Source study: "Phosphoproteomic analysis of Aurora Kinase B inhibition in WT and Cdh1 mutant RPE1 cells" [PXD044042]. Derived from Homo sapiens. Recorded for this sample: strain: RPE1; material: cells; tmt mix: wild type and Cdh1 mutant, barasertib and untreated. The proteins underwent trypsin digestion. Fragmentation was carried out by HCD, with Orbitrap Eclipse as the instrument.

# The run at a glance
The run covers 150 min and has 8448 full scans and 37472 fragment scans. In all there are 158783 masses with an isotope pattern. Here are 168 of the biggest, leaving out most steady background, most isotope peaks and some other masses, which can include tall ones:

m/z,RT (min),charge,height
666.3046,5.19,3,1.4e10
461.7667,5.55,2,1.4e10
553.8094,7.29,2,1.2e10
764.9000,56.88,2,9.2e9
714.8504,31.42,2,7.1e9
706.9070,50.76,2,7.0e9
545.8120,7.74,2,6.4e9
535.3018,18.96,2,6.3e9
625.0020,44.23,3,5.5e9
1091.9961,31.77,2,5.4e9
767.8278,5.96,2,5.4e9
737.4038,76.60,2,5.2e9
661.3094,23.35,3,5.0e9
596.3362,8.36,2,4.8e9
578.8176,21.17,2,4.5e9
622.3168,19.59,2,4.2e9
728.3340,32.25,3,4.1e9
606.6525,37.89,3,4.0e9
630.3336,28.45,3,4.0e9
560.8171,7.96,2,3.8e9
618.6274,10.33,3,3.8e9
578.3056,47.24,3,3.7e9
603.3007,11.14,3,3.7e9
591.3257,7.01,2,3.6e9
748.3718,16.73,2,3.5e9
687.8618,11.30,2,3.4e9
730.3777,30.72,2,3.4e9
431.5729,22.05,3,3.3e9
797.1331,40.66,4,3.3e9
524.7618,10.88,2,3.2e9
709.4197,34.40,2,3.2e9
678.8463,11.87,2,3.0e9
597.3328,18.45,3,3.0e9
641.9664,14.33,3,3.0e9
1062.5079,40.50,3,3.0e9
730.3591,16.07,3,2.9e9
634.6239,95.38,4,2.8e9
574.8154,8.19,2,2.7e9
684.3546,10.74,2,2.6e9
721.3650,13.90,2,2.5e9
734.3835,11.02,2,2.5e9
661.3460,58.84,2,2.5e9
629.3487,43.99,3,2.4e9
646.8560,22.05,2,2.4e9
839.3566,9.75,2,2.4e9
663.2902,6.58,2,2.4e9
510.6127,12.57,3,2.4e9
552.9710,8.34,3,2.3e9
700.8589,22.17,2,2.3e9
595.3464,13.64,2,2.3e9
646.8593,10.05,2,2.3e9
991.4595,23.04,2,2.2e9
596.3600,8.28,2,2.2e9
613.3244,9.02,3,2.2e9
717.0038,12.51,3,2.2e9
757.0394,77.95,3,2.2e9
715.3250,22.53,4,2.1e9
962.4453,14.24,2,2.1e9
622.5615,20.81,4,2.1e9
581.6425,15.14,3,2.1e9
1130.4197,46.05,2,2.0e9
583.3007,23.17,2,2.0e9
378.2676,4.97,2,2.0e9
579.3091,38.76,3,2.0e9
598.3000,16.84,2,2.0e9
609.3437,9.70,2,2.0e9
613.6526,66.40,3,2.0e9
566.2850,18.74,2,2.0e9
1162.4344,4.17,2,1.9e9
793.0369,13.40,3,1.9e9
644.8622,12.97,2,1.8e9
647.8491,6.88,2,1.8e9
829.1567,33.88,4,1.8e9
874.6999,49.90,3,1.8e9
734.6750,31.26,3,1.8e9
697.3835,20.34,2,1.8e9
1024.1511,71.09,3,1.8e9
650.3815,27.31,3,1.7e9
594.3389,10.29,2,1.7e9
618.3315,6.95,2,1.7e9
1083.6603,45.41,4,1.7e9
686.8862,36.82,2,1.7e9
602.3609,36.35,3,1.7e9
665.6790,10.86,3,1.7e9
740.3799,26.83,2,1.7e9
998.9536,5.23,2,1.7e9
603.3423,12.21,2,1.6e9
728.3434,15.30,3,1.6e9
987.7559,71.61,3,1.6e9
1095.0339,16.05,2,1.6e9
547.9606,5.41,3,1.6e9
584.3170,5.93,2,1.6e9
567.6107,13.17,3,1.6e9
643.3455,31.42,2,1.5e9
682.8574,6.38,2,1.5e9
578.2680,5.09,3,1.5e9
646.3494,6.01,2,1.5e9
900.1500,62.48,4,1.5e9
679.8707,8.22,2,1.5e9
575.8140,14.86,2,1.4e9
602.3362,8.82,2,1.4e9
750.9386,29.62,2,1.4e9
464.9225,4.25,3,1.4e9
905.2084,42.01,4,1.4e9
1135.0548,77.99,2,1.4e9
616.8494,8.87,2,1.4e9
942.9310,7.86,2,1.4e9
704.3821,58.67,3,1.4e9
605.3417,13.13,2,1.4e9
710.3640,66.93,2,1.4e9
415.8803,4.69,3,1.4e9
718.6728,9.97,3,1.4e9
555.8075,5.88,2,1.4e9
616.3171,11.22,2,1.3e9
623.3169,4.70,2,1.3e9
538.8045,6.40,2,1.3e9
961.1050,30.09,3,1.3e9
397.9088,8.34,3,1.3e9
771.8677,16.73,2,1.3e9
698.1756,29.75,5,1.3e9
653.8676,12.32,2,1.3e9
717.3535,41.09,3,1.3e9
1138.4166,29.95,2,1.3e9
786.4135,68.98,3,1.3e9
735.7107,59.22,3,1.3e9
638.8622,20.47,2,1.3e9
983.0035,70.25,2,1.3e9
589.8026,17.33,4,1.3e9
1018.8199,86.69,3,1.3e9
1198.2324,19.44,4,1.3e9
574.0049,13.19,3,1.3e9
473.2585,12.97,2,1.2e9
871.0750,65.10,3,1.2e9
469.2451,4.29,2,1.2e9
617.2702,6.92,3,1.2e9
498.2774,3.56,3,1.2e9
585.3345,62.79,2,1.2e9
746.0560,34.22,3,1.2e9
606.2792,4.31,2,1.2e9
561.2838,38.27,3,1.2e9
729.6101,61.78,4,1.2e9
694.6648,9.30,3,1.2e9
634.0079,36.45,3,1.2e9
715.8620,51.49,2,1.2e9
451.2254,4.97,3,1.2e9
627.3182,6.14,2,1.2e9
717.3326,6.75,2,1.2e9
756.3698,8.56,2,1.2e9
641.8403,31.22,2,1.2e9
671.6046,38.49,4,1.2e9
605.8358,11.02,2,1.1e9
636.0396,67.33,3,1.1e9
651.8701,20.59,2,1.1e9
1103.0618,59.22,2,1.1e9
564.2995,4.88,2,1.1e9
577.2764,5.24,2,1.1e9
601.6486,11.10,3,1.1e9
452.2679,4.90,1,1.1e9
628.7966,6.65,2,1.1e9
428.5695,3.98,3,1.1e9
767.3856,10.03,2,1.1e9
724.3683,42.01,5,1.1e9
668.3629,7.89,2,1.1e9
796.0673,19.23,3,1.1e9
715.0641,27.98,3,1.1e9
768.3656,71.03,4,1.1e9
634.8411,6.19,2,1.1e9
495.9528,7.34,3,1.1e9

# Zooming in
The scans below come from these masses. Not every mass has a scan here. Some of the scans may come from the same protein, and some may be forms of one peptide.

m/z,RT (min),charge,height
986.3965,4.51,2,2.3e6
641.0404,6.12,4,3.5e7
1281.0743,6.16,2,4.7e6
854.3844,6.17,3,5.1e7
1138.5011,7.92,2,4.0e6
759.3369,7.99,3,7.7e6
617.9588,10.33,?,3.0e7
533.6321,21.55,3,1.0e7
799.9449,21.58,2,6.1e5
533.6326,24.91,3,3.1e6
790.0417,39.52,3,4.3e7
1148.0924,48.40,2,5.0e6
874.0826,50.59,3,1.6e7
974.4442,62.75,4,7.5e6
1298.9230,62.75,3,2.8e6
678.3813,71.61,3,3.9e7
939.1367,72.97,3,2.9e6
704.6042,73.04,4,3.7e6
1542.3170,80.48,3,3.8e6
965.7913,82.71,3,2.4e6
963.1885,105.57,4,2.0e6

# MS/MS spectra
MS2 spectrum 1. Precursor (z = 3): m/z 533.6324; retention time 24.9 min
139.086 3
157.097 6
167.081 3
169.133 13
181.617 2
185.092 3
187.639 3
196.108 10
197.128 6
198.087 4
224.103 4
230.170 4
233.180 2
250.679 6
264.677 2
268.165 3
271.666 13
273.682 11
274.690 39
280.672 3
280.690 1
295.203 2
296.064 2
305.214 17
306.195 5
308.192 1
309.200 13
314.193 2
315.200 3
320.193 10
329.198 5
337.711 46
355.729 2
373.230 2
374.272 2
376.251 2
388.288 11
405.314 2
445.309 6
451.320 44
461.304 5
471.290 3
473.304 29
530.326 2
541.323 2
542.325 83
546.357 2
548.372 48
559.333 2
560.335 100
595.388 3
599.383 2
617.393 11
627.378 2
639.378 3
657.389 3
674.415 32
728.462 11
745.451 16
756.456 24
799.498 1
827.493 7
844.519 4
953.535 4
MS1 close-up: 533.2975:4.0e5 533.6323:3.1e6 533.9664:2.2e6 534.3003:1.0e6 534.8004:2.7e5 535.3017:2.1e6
Interpreted peaks: 451.32 = y1, 548.37 = y2, 274.69 = y2^2, 473.30 = b2, 560.34 = b3, 657.39 = b4, 756.46 = b5, 827.49 = b6, 617.39 = y3-H3PO4, 309.20 = y3-H3PO4^2, 674.42 = y4-H3PO4, 337.71 = y4-H3PO4^2, 745.45 = y5-H3PO4, 373.23 = y5-H3PO4^2, 844.52 = y6-H3PO4, 471.29 = y7-H3PO4^2, 542.33 = b3-H2O, 639.38 = b4-H2O, 953.54 = b8-H3PO4, 374.27 = a1, 445.31 = a2, 728.46 = a5, 799.50 = a6, 157.10 = internal SP-CO, 167.08 = internal SP-H2O, 169.13 = internal PV-CO, 185.09 = internal SP, 197.13 = internal PV, 268.17 = internal PVA, 296.06 = internal AGS(+79.97), 305.21 = intact tag
Ranked matches: {"(+304.21)-PASPVAGS(+79.97)PK(+304.21)": "98%"}
Protein: Isoform 2 of Bifunctional coenzyme A synthase (COASY, Q13057-2) (or a close relative)

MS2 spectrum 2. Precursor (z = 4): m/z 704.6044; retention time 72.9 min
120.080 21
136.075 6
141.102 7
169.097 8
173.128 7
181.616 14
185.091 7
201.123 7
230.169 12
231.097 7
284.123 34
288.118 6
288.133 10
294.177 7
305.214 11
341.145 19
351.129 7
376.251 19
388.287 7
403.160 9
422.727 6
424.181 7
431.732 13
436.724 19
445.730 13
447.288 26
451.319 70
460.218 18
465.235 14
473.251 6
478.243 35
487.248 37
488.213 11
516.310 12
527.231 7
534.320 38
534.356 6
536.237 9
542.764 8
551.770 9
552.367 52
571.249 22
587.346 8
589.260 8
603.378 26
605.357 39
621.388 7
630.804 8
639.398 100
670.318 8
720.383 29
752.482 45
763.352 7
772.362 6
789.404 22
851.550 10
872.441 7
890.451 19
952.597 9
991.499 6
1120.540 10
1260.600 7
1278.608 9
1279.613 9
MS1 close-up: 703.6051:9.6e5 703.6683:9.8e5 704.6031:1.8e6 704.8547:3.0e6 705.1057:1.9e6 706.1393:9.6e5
Interpreted peaks: 451.32 = y1, 552.37 = y2, 639.40 = y3, 752.48 = y4, 851.55 = y5, 952.60 = y6, 376.25 = b1, 447.29 = b2, 534.32 = b3, 605.36 = b4, 720.38 = b5, 534.36 = y2-H2O, 621.39 = y3-H2O, 516.31 = b3-H2O, 587.35 = b4-H2O, 789.40 = b6-H3PO4, 890.45 = b7-H3PO4, 991.50 = b8-H3PO4, 1120.54 = b9-H3PO4, 1278.61 = b11-H3PO4, 141.10 = internal PA-CO, 169.10 = internal PA, 173.13 = internal TV-CO, 201.12 = internal TV, 231.10 = internal TE, 284.12 = internal PAD, 288.12 = internal TEG, 341.15 = internal PADG, 488.21 = internal PADGF, 589.26 = internal PADGFT, 120.08 = imm F, 305.21 = intact tag, 1279.61 = b11-H3PO4 isotope
Ranked matches: {"(+304.21)-AASADS(+79.97)TTEGTPADGFTVLSTK(+304.21)": "80%", "(+304.21)-AASADST(+79.97)TEGTPADGFTVLSTK(+304.21)": "10%"}
Protein: Core histone macro-H2A.1 (MACROH2A1, O75367)

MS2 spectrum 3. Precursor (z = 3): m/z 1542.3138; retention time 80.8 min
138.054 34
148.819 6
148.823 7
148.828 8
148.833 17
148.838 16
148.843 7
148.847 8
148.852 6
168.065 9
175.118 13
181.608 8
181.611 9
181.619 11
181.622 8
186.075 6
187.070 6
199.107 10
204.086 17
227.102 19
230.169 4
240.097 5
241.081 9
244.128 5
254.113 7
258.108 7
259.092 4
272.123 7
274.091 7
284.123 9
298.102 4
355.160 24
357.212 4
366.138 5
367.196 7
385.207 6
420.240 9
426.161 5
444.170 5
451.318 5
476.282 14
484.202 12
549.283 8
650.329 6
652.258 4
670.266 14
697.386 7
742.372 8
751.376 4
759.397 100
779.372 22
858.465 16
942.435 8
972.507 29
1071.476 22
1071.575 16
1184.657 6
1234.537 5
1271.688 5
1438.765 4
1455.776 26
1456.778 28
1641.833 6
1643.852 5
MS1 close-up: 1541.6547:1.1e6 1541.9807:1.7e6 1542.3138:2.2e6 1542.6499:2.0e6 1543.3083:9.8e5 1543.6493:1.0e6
Interpreted peaks: 175.12 = y1, 476.28 = y4, 759.40 = y7, 858.47 = y8, 972.51 = y9, 1071.58 = y10, 1184.66 = y11, 1271.69 = y12, 1455.78 = y14, 1641.83 = y16, 420.24 = b1, 549.28 = b2, 650.33 = b3, 779.37 = b4, 942.44 = b5, 1071.48 = b6, 1234.54 = b7, 742.37 = y7-NH3, 751.38 = a4, 187.07 = internal EG, 199.11 = internal PE-CO, 227.10 = internal PE, 240.10 = internal EQ-H2O, 241.08 = internal EE-H2O, 254.11 = internal PSS-H2O, 258.11 = internal EQ, 259.09 = internal EE, 272.12 = internal PSS, 284.12 = internal GEP, 355.16 = internal PEQ, 385.21 = internal PSSI, 444.17 = internal EQEG, 484.20 = internal PEQE, 670.27 = internal PEQEGE, 1456.78 = y14 isotope
Ranked matches: {"(+304.21)-DETEYEYS(+79.97)GS(+79.97)EEEEEEVPEQEGEPSSIVNVPGESTLR picked at isotope +2": "85%"}
Protein: Mitogen-activated protein kinase kinase kinase kinase 4 (MAP4K4, O95819)

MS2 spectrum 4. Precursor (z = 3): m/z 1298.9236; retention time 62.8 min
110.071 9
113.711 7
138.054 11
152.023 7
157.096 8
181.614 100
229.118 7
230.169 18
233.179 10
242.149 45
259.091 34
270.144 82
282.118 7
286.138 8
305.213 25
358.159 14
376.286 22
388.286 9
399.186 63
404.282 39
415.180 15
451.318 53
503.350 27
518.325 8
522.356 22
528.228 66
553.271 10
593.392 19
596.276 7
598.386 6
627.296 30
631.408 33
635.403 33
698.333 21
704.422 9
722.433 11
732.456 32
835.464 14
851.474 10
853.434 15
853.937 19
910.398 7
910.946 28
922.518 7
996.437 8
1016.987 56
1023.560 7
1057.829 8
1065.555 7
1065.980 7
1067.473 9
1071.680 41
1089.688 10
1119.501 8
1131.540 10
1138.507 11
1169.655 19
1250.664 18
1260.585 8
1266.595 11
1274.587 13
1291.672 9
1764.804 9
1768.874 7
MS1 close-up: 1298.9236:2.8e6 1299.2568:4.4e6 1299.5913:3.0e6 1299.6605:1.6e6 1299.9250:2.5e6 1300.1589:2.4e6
Interpreted peaks: 451.32 = y1, 522.36 = y2, 593.39 = y3, 722.43 = y4, 851.47 = y5, 922.52 = y6, 1023.56 = y7, 1065.98 = y17^2, 270.14 = b3, 399.19 = b4, 528.23 = b5, 627.30 = b6, 698.33 = b7, 1764.80 = b18, 704.42 = y4-H2O, 1291.67 = y11-H3PO4, 853.43 = y14-H3PO4^2, 910.95 = y15-H3PO4^2, 1016.99 = y17-H3PO4^2, 1119.50 = b12-H2O, 242.15 = a3, 157.10 = internal GV, 229.12 = internal VE, 259.09 = internal EE, 282.12 = internal GSH, 286.14 = internal GVE, 358.16 = internal VEE, 415.18 = internal GVEE, 110.07 = imm H, 305.21 = intact tag, 853.94 = y14-H3PO4^2 isotope
Ranked matches: {"(+42.01)-AGVEEVAASGSHLNGDLDPDDREEGAAS(+79.97)TAEEAAK(+304.21)": "85%"}
Protein: Methionine aminopeptidase 2 (METAP2, P50579)

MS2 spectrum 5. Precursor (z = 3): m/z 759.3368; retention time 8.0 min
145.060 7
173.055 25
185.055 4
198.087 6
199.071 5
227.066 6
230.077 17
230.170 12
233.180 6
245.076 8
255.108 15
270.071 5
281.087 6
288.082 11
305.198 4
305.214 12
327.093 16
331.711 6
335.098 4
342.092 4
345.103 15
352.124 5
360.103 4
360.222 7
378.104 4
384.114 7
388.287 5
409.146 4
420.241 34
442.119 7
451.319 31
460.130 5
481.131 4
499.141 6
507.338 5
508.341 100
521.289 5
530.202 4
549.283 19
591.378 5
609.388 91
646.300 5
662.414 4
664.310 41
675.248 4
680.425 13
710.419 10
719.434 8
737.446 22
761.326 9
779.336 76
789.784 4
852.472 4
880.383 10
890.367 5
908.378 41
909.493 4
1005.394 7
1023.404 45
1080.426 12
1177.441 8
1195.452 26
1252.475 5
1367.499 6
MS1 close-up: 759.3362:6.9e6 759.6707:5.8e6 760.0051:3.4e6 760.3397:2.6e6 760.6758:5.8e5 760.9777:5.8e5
Interpreted peaks: 451.32 = y1, 508.34 = y2, 609.39 = y3, 305.20 = y3^2, 680.43 = y4, 737.45 = y5, 852.47 = y6, 909.49 = y7, 420.24 = b1, 549.28 = b2, 664.31 = b3, 779.34 = b4, 908.38 = b5, 1023.40 = b6, 1080.43 = b7, 1195.45 = b8, 1252.48 = b9, 1367.50 = b10, 591.38 = y3-H2O, 662.41 = y4-H2O, 331.71 = y4-H2O^2, 719.43 = y5-H2O, 360.22 = y5-H2O^2, 646.30 = b3-H2O, 761.33 = b4-H2O, 890.37 = b5-H2O, 1005.39 = b6-H2O, 1177.44 = b8-H2O, 521.29 = a2, 880.38 = a5, 145.06 = internal DG-CO, 173.06 = internal DG, 227.07 = internal ED-H2O, 230.08 = internal GDG, 245.08 = internal ED, 288.08 = internal DGD, 342.09 = internal EDD-H2O, 345.10 = internal DGDG, 360.10 = internal EDD, 305.21 = intact tag
Ranked matches: {"(+304.21)-DEDDEDGDGDGDGATGK(+304.21)": "99%"}
Protein: Methionine aminopeptidase 2 (METAP2, P50579)

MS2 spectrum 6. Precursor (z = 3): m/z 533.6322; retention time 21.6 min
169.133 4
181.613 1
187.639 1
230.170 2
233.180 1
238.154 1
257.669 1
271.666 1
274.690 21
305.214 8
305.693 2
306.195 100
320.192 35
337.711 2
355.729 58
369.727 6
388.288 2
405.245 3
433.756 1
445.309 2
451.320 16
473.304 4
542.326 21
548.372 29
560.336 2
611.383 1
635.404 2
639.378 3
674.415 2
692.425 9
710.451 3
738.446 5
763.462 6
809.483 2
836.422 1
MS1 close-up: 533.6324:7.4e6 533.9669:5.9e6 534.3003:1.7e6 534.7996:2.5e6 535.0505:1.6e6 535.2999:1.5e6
The same precursor as scan 1, but 3 min earlier. A modification may sit on another residue here, which would move the fragments between the two sites. The peaks in common include scan 1's b2, y1, y2 and y2^2.
Interpreted peaks: 451.32 = y1, 548.37 = y2, 274.69 = y2^2, 635.40 = y3, 692.43 = y4, 763.46 = y5, 473.30 = b2, 836.42 = b5, 674.42 = y4-H2O, 337.71 = y4-H2O^2, 542.33 = b3-H3PO4, 639.38 = b4-H3PO4, 738.45 = b5-H3PO4, 809.48 = b6-H3PO4, 445.31 = a2, 305.21 = intact tag
Ranked matches: {"(+304.21)-PAS(+79.97)PVAGSPK(+304.21)": "99%"}
Protein: Isoform 2 of Bifunctional coenzyme A synthase (COASY, Q13057-2) (or a close relative)

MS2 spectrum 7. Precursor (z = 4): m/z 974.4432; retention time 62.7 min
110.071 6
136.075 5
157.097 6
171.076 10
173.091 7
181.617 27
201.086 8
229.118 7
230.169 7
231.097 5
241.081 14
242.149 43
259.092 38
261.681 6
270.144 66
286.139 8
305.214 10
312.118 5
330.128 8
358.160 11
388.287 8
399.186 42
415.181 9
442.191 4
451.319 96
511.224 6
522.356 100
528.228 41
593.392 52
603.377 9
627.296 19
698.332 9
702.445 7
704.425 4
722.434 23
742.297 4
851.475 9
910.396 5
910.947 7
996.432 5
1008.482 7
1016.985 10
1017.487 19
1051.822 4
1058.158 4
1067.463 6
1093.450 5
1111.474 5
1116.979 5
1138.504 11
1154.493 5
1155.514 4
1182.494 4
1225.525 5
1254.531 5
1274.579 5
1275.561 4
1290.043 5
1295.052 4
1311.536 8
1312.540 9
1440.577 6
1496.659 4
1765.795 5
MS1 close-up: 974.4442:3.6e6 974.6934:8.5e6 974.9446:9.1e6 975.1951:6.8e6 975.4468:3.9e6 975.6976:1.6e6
Same neutral mass as scan 4, in a different charge state and at about the same time. Shared peaks include scan 4's b5, b6, b7, y1, y2, y3, y4 and y5.
Interpreted peaks: 451.32 = y1, 522.36 = y2, 261.68 = y2^2, 593.39 = y3, 722.43 = y4, 851.48 = y5, 171.08 = b2, 270.14 = b3, 399.19 = b4, 528.23 = b5, 627.30 = b6, 698.33 = b7, 704.43 = y4-H2O, 910.95 = y15-H3PO4^2, 1016.99 = y17-H3PO4^2, 242.15 = a3, 157.10 = internal GV, 173.09 = internal TA, 201.09 = internal AE, 229.12 = internal VE, 231.10 = internal EE-CO, 241.08 = internal EE-H2O, 259.09 = internal EE, 286.14 = internal GVE, 312.12 = internal AEE-H2O, 330.13 = internal AEE, 358.16 = internal VEE, 415.18 = internal GVEE, 742.30 = internal PDDREE, 110.07 = imm H, 305.21 = intact tag, 1017.49 = y17-H3PO4^2 isotope
Ranked matches: {"(+42.01)-AGVEEVAASGSHLNGDLDPDDREEGAAS(+79.97)TAEEAAK(+304.21)": "55%", "(+42.01)-AGVEEVAASGSHLNGDLDPDDREEGAAST(+79.97)AEEAAK(+304.21)": "30%"}
Protein: Methionine aminopeptidase 2 (METAP2, P50579)

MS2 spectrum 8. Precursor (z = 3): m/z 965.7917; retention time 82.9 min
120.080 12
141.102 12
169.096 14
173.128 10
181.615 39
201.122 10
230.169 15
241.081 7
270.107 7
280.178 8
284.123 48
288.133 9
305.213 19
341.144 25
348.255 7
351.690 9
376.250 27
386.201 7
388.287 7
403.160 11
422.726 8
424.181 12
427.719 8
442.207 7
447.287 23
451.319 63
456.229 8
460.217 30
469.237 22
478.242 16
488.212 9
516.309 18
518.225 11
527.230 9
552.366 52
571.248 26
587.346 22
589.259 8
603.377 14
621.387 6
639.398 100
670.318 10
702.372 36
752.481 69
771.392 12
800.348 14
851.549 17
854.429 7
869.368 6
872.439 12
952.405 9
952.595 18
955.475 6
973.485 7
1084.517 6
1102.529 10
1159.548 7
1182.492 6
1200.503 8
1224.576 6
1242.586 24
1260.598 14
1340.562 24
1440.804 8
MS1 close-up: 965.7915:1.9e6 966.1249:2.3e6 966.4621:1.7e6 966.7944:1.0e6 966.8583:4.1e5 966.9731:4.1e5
Interpreted peaks: 451.32 = y1, 552.37 = y2, 639.40 = y3, 752.48 = y4, 851.55 = y5, 952.60 = y6, 376.25 = b1, 447.29 = b2, 800.35 = b5, 621.39 = y3-H2O, 516.31 = b3-H3PO4, 587.35 = b4-H3PO4, 702.37 = b5-H3PO4, 869.37 = b6-H3PO4, 1200.50 = b9-H3PO4, 348.26 = a1, 141.10 = internal PA-CO, 169.10 = internal PA, 173.13 = internal TV-CO, 201.12 = internal TV, 284.12 = internal PAD, 341.14 = internal PADG, 488.21 = internal PADGF, 589.26 = internal PADGFT, 120.08 = imm F, 305.21 = intact tag
Ranked matches: {"(+304.21)-AAS(+79.97)ADS(+79.97)TTEGTPADGFTVLSTK(+304.21)": "55%", "(+304.21)-AAS(+79.97)ADST(+79.97)TEGTPADGFTVLSTK(+304.21)": "20%", "(+304.21)-AAS(+79.97)ADSTT(+79.97)EGTPADGFTVLSTK(+304.21)": "10%", "(+304.21)-AAS(+79.97)ADSTTEGT(+79.97)PADGFTVLSTK(+304.21)": "10%"}
Protein: Core histone macro-H2A.1 (MACROH2A1, O75367)

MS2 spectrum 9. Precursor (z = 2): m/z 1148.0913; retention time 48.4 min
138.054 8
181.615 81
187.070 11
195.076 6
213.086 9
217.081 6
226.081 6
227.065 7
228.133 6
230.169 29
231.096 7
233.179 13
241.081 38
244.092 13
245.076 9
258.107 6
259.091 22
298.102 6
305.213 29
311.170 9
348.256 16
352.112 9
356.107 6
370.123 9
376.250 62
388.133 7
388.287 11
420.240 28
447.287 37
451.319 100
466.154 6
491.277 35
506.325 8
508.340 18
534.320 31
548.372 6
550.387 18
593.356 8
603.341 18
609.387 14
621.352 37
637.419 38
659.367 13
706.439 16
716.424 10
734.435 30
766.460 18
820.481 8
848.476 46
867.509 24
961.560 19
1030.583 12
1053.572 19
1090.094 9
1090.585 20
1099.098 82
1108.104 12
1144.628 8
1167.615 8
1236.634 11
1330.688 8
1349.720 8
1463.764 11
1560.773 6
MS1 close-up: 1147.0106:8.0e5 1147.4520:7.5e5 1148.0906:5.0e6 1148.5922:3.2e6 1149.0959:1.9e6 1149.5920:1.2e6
Interpreted peaks: 451.32 = y1, 550.39 = y2, 637.42 = y3, 766.46 = y4, 867.51 = y5, 1053.57 = y7, 1167.62 = y8, 376.25 = b1, 447.29 = b2, 534.32 = b3, 621.35 = b4, 734.44 = b5, 848.48 = b6, 961.56 = b7, 1236.63 = y9-H3PO4, 1349.72 = y10-H3PO4, 1463.76 = y11-H3PO4, 603.34 = b4-H2O, 716.42 = b5-H2O, 1030.58 = b8-H3PO4, 1144.63 = b9-H3PO4, 1330.69 = b11-H3PO4, 1560.77 = b13-H3PO4, 348.26 = a1, 506.33 = a3, 593.36 = a4, 706.44 = a5, 820.48 = a6, 1099.10 = p-H3PO4^2, 187.07 = internal GE, 213.09 = internal ET-H2O, 217.08 = internal ES, 228.13 = internal LN, 231.10 = internal ET, 305.21 = intact tag
Ranked matches: {"(+304.21)-AASSLNLS(+79.97)NGETESVK(+304.21)": "99%"}
Protein: Mitogen-activated protein kinase kinase kinase kinase 4 (MAP4K4, O95819)

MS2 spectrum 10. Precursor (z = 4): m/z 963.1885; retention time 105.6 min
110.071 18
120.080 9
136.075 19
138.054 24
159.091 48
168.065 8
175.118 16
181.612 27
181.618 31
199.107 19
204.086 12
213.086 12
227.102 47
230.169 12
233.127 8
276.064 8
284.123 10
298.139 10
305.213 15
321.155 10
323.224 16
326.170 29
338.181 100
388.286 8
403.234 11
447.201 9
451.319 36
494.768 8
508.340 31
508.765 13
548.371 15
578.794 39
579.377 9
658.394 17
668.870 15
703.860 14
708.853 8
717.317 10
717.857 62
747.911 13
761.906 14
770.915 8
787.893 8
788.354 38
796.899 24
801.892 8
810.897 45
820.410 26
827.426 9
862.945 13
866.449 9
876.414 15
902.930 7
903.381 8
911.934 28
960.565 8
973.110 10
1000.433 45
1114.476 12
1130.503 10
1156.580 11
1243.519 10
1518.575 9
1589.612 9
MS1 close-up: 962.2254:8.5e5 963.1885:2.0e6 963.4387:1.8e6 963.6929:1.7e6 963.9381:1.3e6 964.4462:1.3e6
Interpreted peaks: 175.12 = y1, 338.18 = y2, 717.32 = y5, 788.35 = y6, 903.38 = y7, 1000.43 = y8, 1114.48 = y9, 1243.52 = y10, 1518.58 = y12, 1589.61 = y13, 508.77 = b5^2, 717.86 = b9^2, 810.90 = b10^2, 876.41 = b11^2, 911.93 = b12^2, 321.16 = y2-NH3, 658.39 = b3-H3PO4, 403.23 = b4-H3PO4^2, 1156.58 = b7-H2O, 578.79 = b7-H2O^2, 668.87 = b9-H3PO4^2, 708.85 = b9-H2O^2, 761.91 = b10-H3PO4^2, 801.89 = b10-H2O^2, 827.43 = b11-H3PO4^2, 862.95 = b12-H3PO4^2, 902.93 = b12-H2O^2, 199.11 = internal TP, 213.09 = internal PD, 227.10 = internal PE, 276.06 = internal C(+57.02)D, 284.12 = internal PDA, 298.14 = internal APE, 326.17 = internal PEV, 447.20 = internal PYW, 120.08 = imm F, 136.08 = imm Y, 159.09 = imm W, 305.21 = intact tag
Ranked matches: {"(+304.21)-RNT(+79.97)FIGTPYWMAPEVIAC(+57.02)DENPDATYDYR": "95%"}
Protein: Mitogen-activated protein kinase kinase kinase kinase 4 (MAP4K4, O95819) (or a close relative)

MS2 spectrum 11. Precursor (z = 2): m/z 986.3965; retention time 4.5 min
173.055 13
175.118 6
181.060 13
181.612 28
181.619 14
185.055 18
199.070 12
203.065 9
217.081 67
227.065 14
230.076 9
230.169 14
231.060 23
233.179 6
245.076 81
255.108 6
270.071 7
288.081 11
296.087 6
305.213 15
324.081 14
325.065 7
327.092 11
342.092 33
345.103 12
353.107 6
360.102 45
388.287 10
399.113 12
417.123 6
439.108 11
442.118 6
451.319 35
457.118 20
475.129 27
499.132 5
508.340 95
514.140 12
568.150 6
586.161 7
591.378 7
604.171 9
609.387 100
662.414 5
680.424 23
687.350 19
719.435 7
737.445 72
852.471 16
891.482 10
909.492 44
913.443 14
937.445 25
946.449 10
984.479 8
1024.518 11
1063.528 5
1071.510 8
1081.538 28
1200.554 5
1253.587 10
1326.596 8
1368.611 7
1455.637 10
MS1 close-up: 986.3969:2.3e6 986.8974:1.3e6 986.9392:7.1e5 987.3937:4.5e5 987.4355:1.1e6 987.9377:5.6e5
Compared with scan 5, the neutral mass is about 304.21 Da lighter. Recurring here: that scan's y1, y2, y3, y4, y5, y6 and y7. Moved by the same mass: that scan's b2 to 245.08, b3 to 360.10, b4 to 475.13, b5 to 604.17.
Interpreted peaks: 451.32 = y1, 508.34 = y2, 609.39 = y3, 680.42 = y4, 737.45 = y5, 852.47 = y6, 909.49 = y7, 1024.52 = y8, 1081.54 = y9, 1253.59 = y11, 1368.61 = y12, 245.08 = b2, 360.10 = b3, 475.13 = b4, 604.17 = b5, 591.38 = y3-H2O, 662.41 = y4-H2O, 719.44 = y5-H2O, 891.48 = y7-H2O, 1063.53 = y9-H2O, 227.07 = b2-H2O, 342.09 = b3-H2O, 457.12 = b4-H2O, 586.16 = b5-H2O, 217.08 = a2, 173.06 = internal DG, 203.07 = internal DD-CO, 230.08 = internal GDG, 231.06 = internal DD, 288.08 = internal DGD, 345.10 = internal DGDG, 417.12 = internal DEDG, 305.21 = intact tag
Ranked matches: {"DEDDEDGDGDGDGATGK(+304.21)": "99%"}
Protein: Methionine aminopeptidase 2 (METAP2, P50579)

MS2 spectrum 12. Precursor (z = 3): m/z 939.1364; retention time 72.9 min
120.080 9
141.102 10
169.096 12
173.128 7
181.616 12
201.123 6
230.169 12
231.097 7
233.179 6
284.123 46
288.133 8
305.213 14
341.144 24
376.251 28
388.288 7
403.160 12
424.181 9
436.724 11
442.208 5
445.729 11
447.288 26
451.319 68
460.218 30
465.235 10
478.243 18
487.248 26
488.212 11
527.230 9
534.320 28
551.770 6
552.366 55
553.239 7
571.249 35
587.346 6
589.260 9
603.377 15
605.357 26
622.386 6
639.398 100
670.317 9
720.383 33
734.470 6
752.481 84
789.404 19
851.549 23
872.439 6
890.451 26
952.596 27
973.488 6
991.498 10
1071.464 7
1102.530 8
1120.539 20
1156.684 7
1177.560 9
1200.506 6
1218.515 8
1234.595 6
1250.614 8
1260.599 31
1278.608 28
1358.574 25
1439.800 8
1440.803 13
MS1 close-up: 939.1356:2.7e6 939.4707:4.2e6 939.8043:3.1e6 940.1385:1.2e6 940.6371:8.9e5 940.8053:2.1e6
Interpreted peaks: 451.32 = y1, 552.37 = y2, 639.40 = y3, 752.48 = y4, 851.55 = y5, 952.60 = y6, 1156.68 = y8, 1439.80 = y11, 376.25 = b1, 447.29 = b2, 534.32 = b3, 605.36 = b4, 720.38 = b5, 1218.52 = b9, 734.47 = y4-H2O, 587.35 = b4-H2O, 789.40 = b6-H3PO4, 890.45 = b7-H3PO4, 991.50 = b8-H3PO4, 1071.46 = b8-H2O, 1120.54 = b9-H3PO4, 1200.51 = b9-H2O, 1177.56 = b10-H3PO4, 1278.61 = b11-H3PO4, 1358.57 = b11-H2O, 141.10 = internal PA-CO, 169.10 = internal PA, 173.13 = internal TV-CO, 201.12 = internal TV, 231.10 = internal TE, 284.12 = internal PAD, 341.14 = internal PADG, 488.21 = internal PADGF, 589.26 = internal PADGFT, 120.08 = imm F, 305.21 = intact tag, 1440.80 = y11 isotope
Ranked matches: {"(+304.21)-AASADS(+79.97)TTEGTPADGFTVLSTK(+304.21)": "90%", "(+304.21)-AASADST(+79.97)TEGTPADGFTVLSTK(+304.21)": "5%"}
Protein: Core histone macro-H2A.1 (MACROH2A1, O75367)

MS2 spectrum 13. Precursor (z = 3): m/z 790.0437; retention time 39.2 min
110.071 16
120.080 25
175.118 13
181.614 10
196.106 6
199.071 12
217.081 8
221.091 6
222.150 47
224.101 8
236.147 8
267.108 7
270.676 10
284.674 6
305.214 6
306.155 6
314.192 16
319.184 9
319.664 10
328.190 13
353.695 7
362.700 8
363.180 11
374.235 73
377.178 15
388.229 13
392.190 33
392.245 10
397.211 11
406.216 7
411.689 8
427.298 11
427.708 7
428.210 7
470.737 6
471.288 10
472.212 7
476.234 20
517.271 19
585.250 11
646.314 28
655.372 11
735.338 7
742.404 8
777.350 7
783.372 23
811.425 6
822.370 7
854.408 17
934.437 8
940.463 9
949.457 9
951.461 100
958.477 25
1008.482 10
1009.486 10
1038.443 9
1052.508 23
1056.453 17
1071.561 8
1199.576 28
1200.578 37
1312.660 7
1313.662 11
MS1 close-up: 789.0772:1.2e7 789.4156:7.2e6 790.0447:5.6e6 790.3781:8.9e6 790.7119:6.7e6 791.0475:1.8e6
Interpreted peaks: 175.12 = y1, 388.23 = y3, 517.27 = y4, 646.31 = y5, 783.37 = y6, 392.19 = y6^2, 854.41 = y7, 427.71 = y7^2, 951.46 = y8, 476.23 = y8^2, 1052.51 = y9, 1199.58 = y10, 1312.66 = y11, 472.21 = b1, 1056.45 = b7, 934.44 = y8-NH3, 471.29 = b2-H3PO4, 655.37 = b4-H3PO4, 735.34 = b4-H2O, 742.40 = b5-H3PO4, 822.37 = b5-H2O, 958.48 = b7-H3PO4, 1038.44 = b7-H2O, 1071.56 = b8-H3PO4, 199.07 = internal SE-H2O, 217.08 = internal SE, 267.11 = internal HE, 306.16 = internal PAH, 585.25 = internal PPSSSE, 110.07 = imm H, 120.08 = imm F, 305.21 = intact tag, 428.21 = y7^2 isotope, 1200.58 = y10 isotope, 1313.66 = y11 isotope
Ranked matches: {"(+304.21)-S(+79.97)PPSSSEIFTPAHEENVR": "99%"}
Protein: Mapk-regulated corepressor-interacting protein 1 (MCRIP1, C9JLW8)

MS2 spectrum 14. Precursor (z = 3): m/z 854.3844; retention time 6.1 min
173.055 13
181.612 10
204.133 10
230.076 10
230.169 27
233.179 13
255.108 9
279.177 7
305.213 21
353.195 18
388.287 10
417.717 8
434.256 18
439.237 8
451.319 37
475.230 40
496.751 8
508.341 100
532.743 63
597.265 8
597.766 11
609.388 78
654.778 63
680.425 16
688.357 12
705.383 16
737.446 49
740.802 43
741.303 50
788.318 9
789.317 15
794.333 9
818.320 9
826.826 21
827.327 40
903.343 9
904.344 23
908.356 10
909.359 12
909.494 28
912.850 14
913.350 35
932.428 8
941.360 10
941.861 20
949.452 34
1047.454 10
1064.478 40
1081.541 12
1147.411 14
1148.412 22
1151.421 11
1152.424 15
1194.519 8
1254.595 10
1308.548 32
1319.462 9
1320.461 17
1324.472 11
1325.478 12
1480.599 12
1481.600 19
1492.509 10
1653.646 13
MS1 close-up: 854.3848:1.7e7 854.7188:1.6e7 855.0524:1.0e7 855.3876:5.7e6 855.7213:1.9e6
Against scan 5, this peptide measures about 285.14 Da heavier. Shared peaks include scan 5's y1, y2, y3, y4, y5 and y7. Moved by the same mass: that scan's b1 to 705.38 (b3 here), b3 to 949.45 (b5 here), b4 to 1064.48 (b6 here), b6 to 1308.55 (b8 here), b8 to 1480.60 (b10 here).
Interpreted peaks: 451.32 = y1, 508.34 = y2, 609.39 = y3, 680.43 = y4, 737.45 = y5, 909.49 = y7, 1081.54 = y9, 434.26 = b1, 705.38 = b3, 353.20 = b3^2, 417.72 = b4^2, 949.45 = b5, 475.23 = b5^2, 1064.48 = b6, 532.74 = b6^2, 597.27 = b7^2, 1308.55 = b8, 654.78 = b8^2, 1480.60 = b10, 740.80 = b10^2, 826.83 = b12^2, 912.85 = b14^2, 941.36 = b15^2, 688.36 = b3-NH3, 932.43 = b5-NH3, 1047.45 = b6-NH3, 818.32 = b12-NH3^2, 904.34 = b14-NH3^2, 173.06 = internal DG, 230.08 = internal GDG, 305.21 = intact tag, 597.77 = b7^2 isotope, 741.30 = b10^2 isotope, 827.33 = b12^2 isotope, 941.86 = b15^2 isotope, 1481.60 = b10 isotope
Ranked matches: {"(+304.21)-ERDEDDEDGDGDGDGATGK(+304.21)": "99%"}
Protein: Methionine aminopeptidase 2 (METAP2, P50579)

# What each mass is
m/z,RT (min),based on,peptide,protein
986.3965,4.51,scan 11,DEDDEDGDGDGDGATGK(+304.21),METAP2
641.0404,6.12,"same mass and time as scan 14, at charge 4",(+304.21)-ERDEDDEDGDGDGDGATGK(+304.21),METAP2
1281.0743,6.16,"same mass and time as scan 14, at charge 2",(+304.21)-ERDEDDEDGDGDGDGATGK(+304.21),METAP2
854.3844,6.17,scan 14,(+304.21)-ERDEDDEDGDGDGDGATGK(+304.21),METAP2
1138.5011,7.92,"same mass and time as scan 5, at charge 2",(+304.21)-DEDDEDGDGDGDGATGK(+304.21),METAP2
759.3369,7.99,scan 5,(+304.21)-DEDDEDGDGDGDGATGK(+304.21),METAP2
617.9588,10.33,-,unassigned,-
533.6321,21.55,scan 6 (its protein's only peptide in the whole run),(+304.21)-PAS(+79.97)PVAGSPK(+304.21),COASY (or a close relative) (rests on one peptide)
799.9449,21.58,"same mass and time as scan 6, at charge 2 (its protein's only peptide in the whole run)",(+304.21)-PAS(+79.97)PVAGSPK(+304.21),COASY (or a close relative) (rests on one peptide)
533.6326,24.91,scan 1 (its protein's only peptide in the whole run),(+304.21)-PASPVAGS(+79.97)PK(+304.21),COASY (or a close relative) (rests on one peptide)
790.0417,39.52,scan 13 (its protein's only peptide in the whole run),(+304.21)-S(+79.97)PPSSSEIFTPAHEENVR,MCRIP1 (rests on one peptide)
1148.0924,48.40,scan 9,(+304.21)-AASSLNLS(+79.97)NGETESVK(+304.21),MAP4K4
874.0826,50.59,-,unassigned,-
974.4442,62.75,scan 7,(+42.01)-AGVEEVAASGSHLNGDLDPDDREEGAAS(+79.97)TAEEAAK(+304.21) (site uncertain),METAP2
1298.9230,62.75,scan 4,(+42.01)-AGVEEVAASGSHLNGDLDPDDREEGAAS(+79.97)TAEEAAK(+304.21),METAP2
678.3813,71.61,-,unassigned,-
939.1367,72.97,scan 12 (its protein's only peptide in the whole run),(+304.21)-AASADS(+79.97)TTEGTPADGFTVLSTK(+304.21) (site uncertain),MACROH2A1 (rests on one peptide)
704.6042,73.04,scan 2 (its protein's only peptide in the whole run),(+304.21)-AASADS(+79.97)TTEGTPADGFTVLSTK(+304.21) (site uncertain),MACROH2A1 (rests on one peptide)
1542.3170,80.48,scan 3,(+304.21)-DETEYEYS(+79.97)GS(+79.97)EEEEEEVPEQEGEPSSIVNVPGESTLR picked at isotope +2,MAP4K4
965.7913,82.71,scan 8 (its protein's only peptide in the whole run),(+304.21)-AAS(+79.97)ADS(+79.97)TTEGTPADGFTVLSTK(+304.21) (site uncertain),MACROH2A1 (rests on one peptide)
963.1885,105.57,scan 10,(+304.21)-RNT(+79.97)FIGTPYWMAPEVIAC(+57.02)DENPDATYDYR,MAP4K4 (or a close relative)

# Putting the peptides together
- Scans 3, 9 and 10: 3 peptides of Mitogen-activated protein kinase kinase kinase kinase 4 (MAP4K4, O95819). These scans cover residues 185-213, 317-353 and 798-813 of its 1239 residues. 1 of the peptides could also come from a close relative.
- Scans 4, 5, 7, 11 and 14: 3 peptides of Methionine aminopeptidase 2 (METAP2, P50579). These scans cover residues 2-36 and 80-98 of its 478 residues.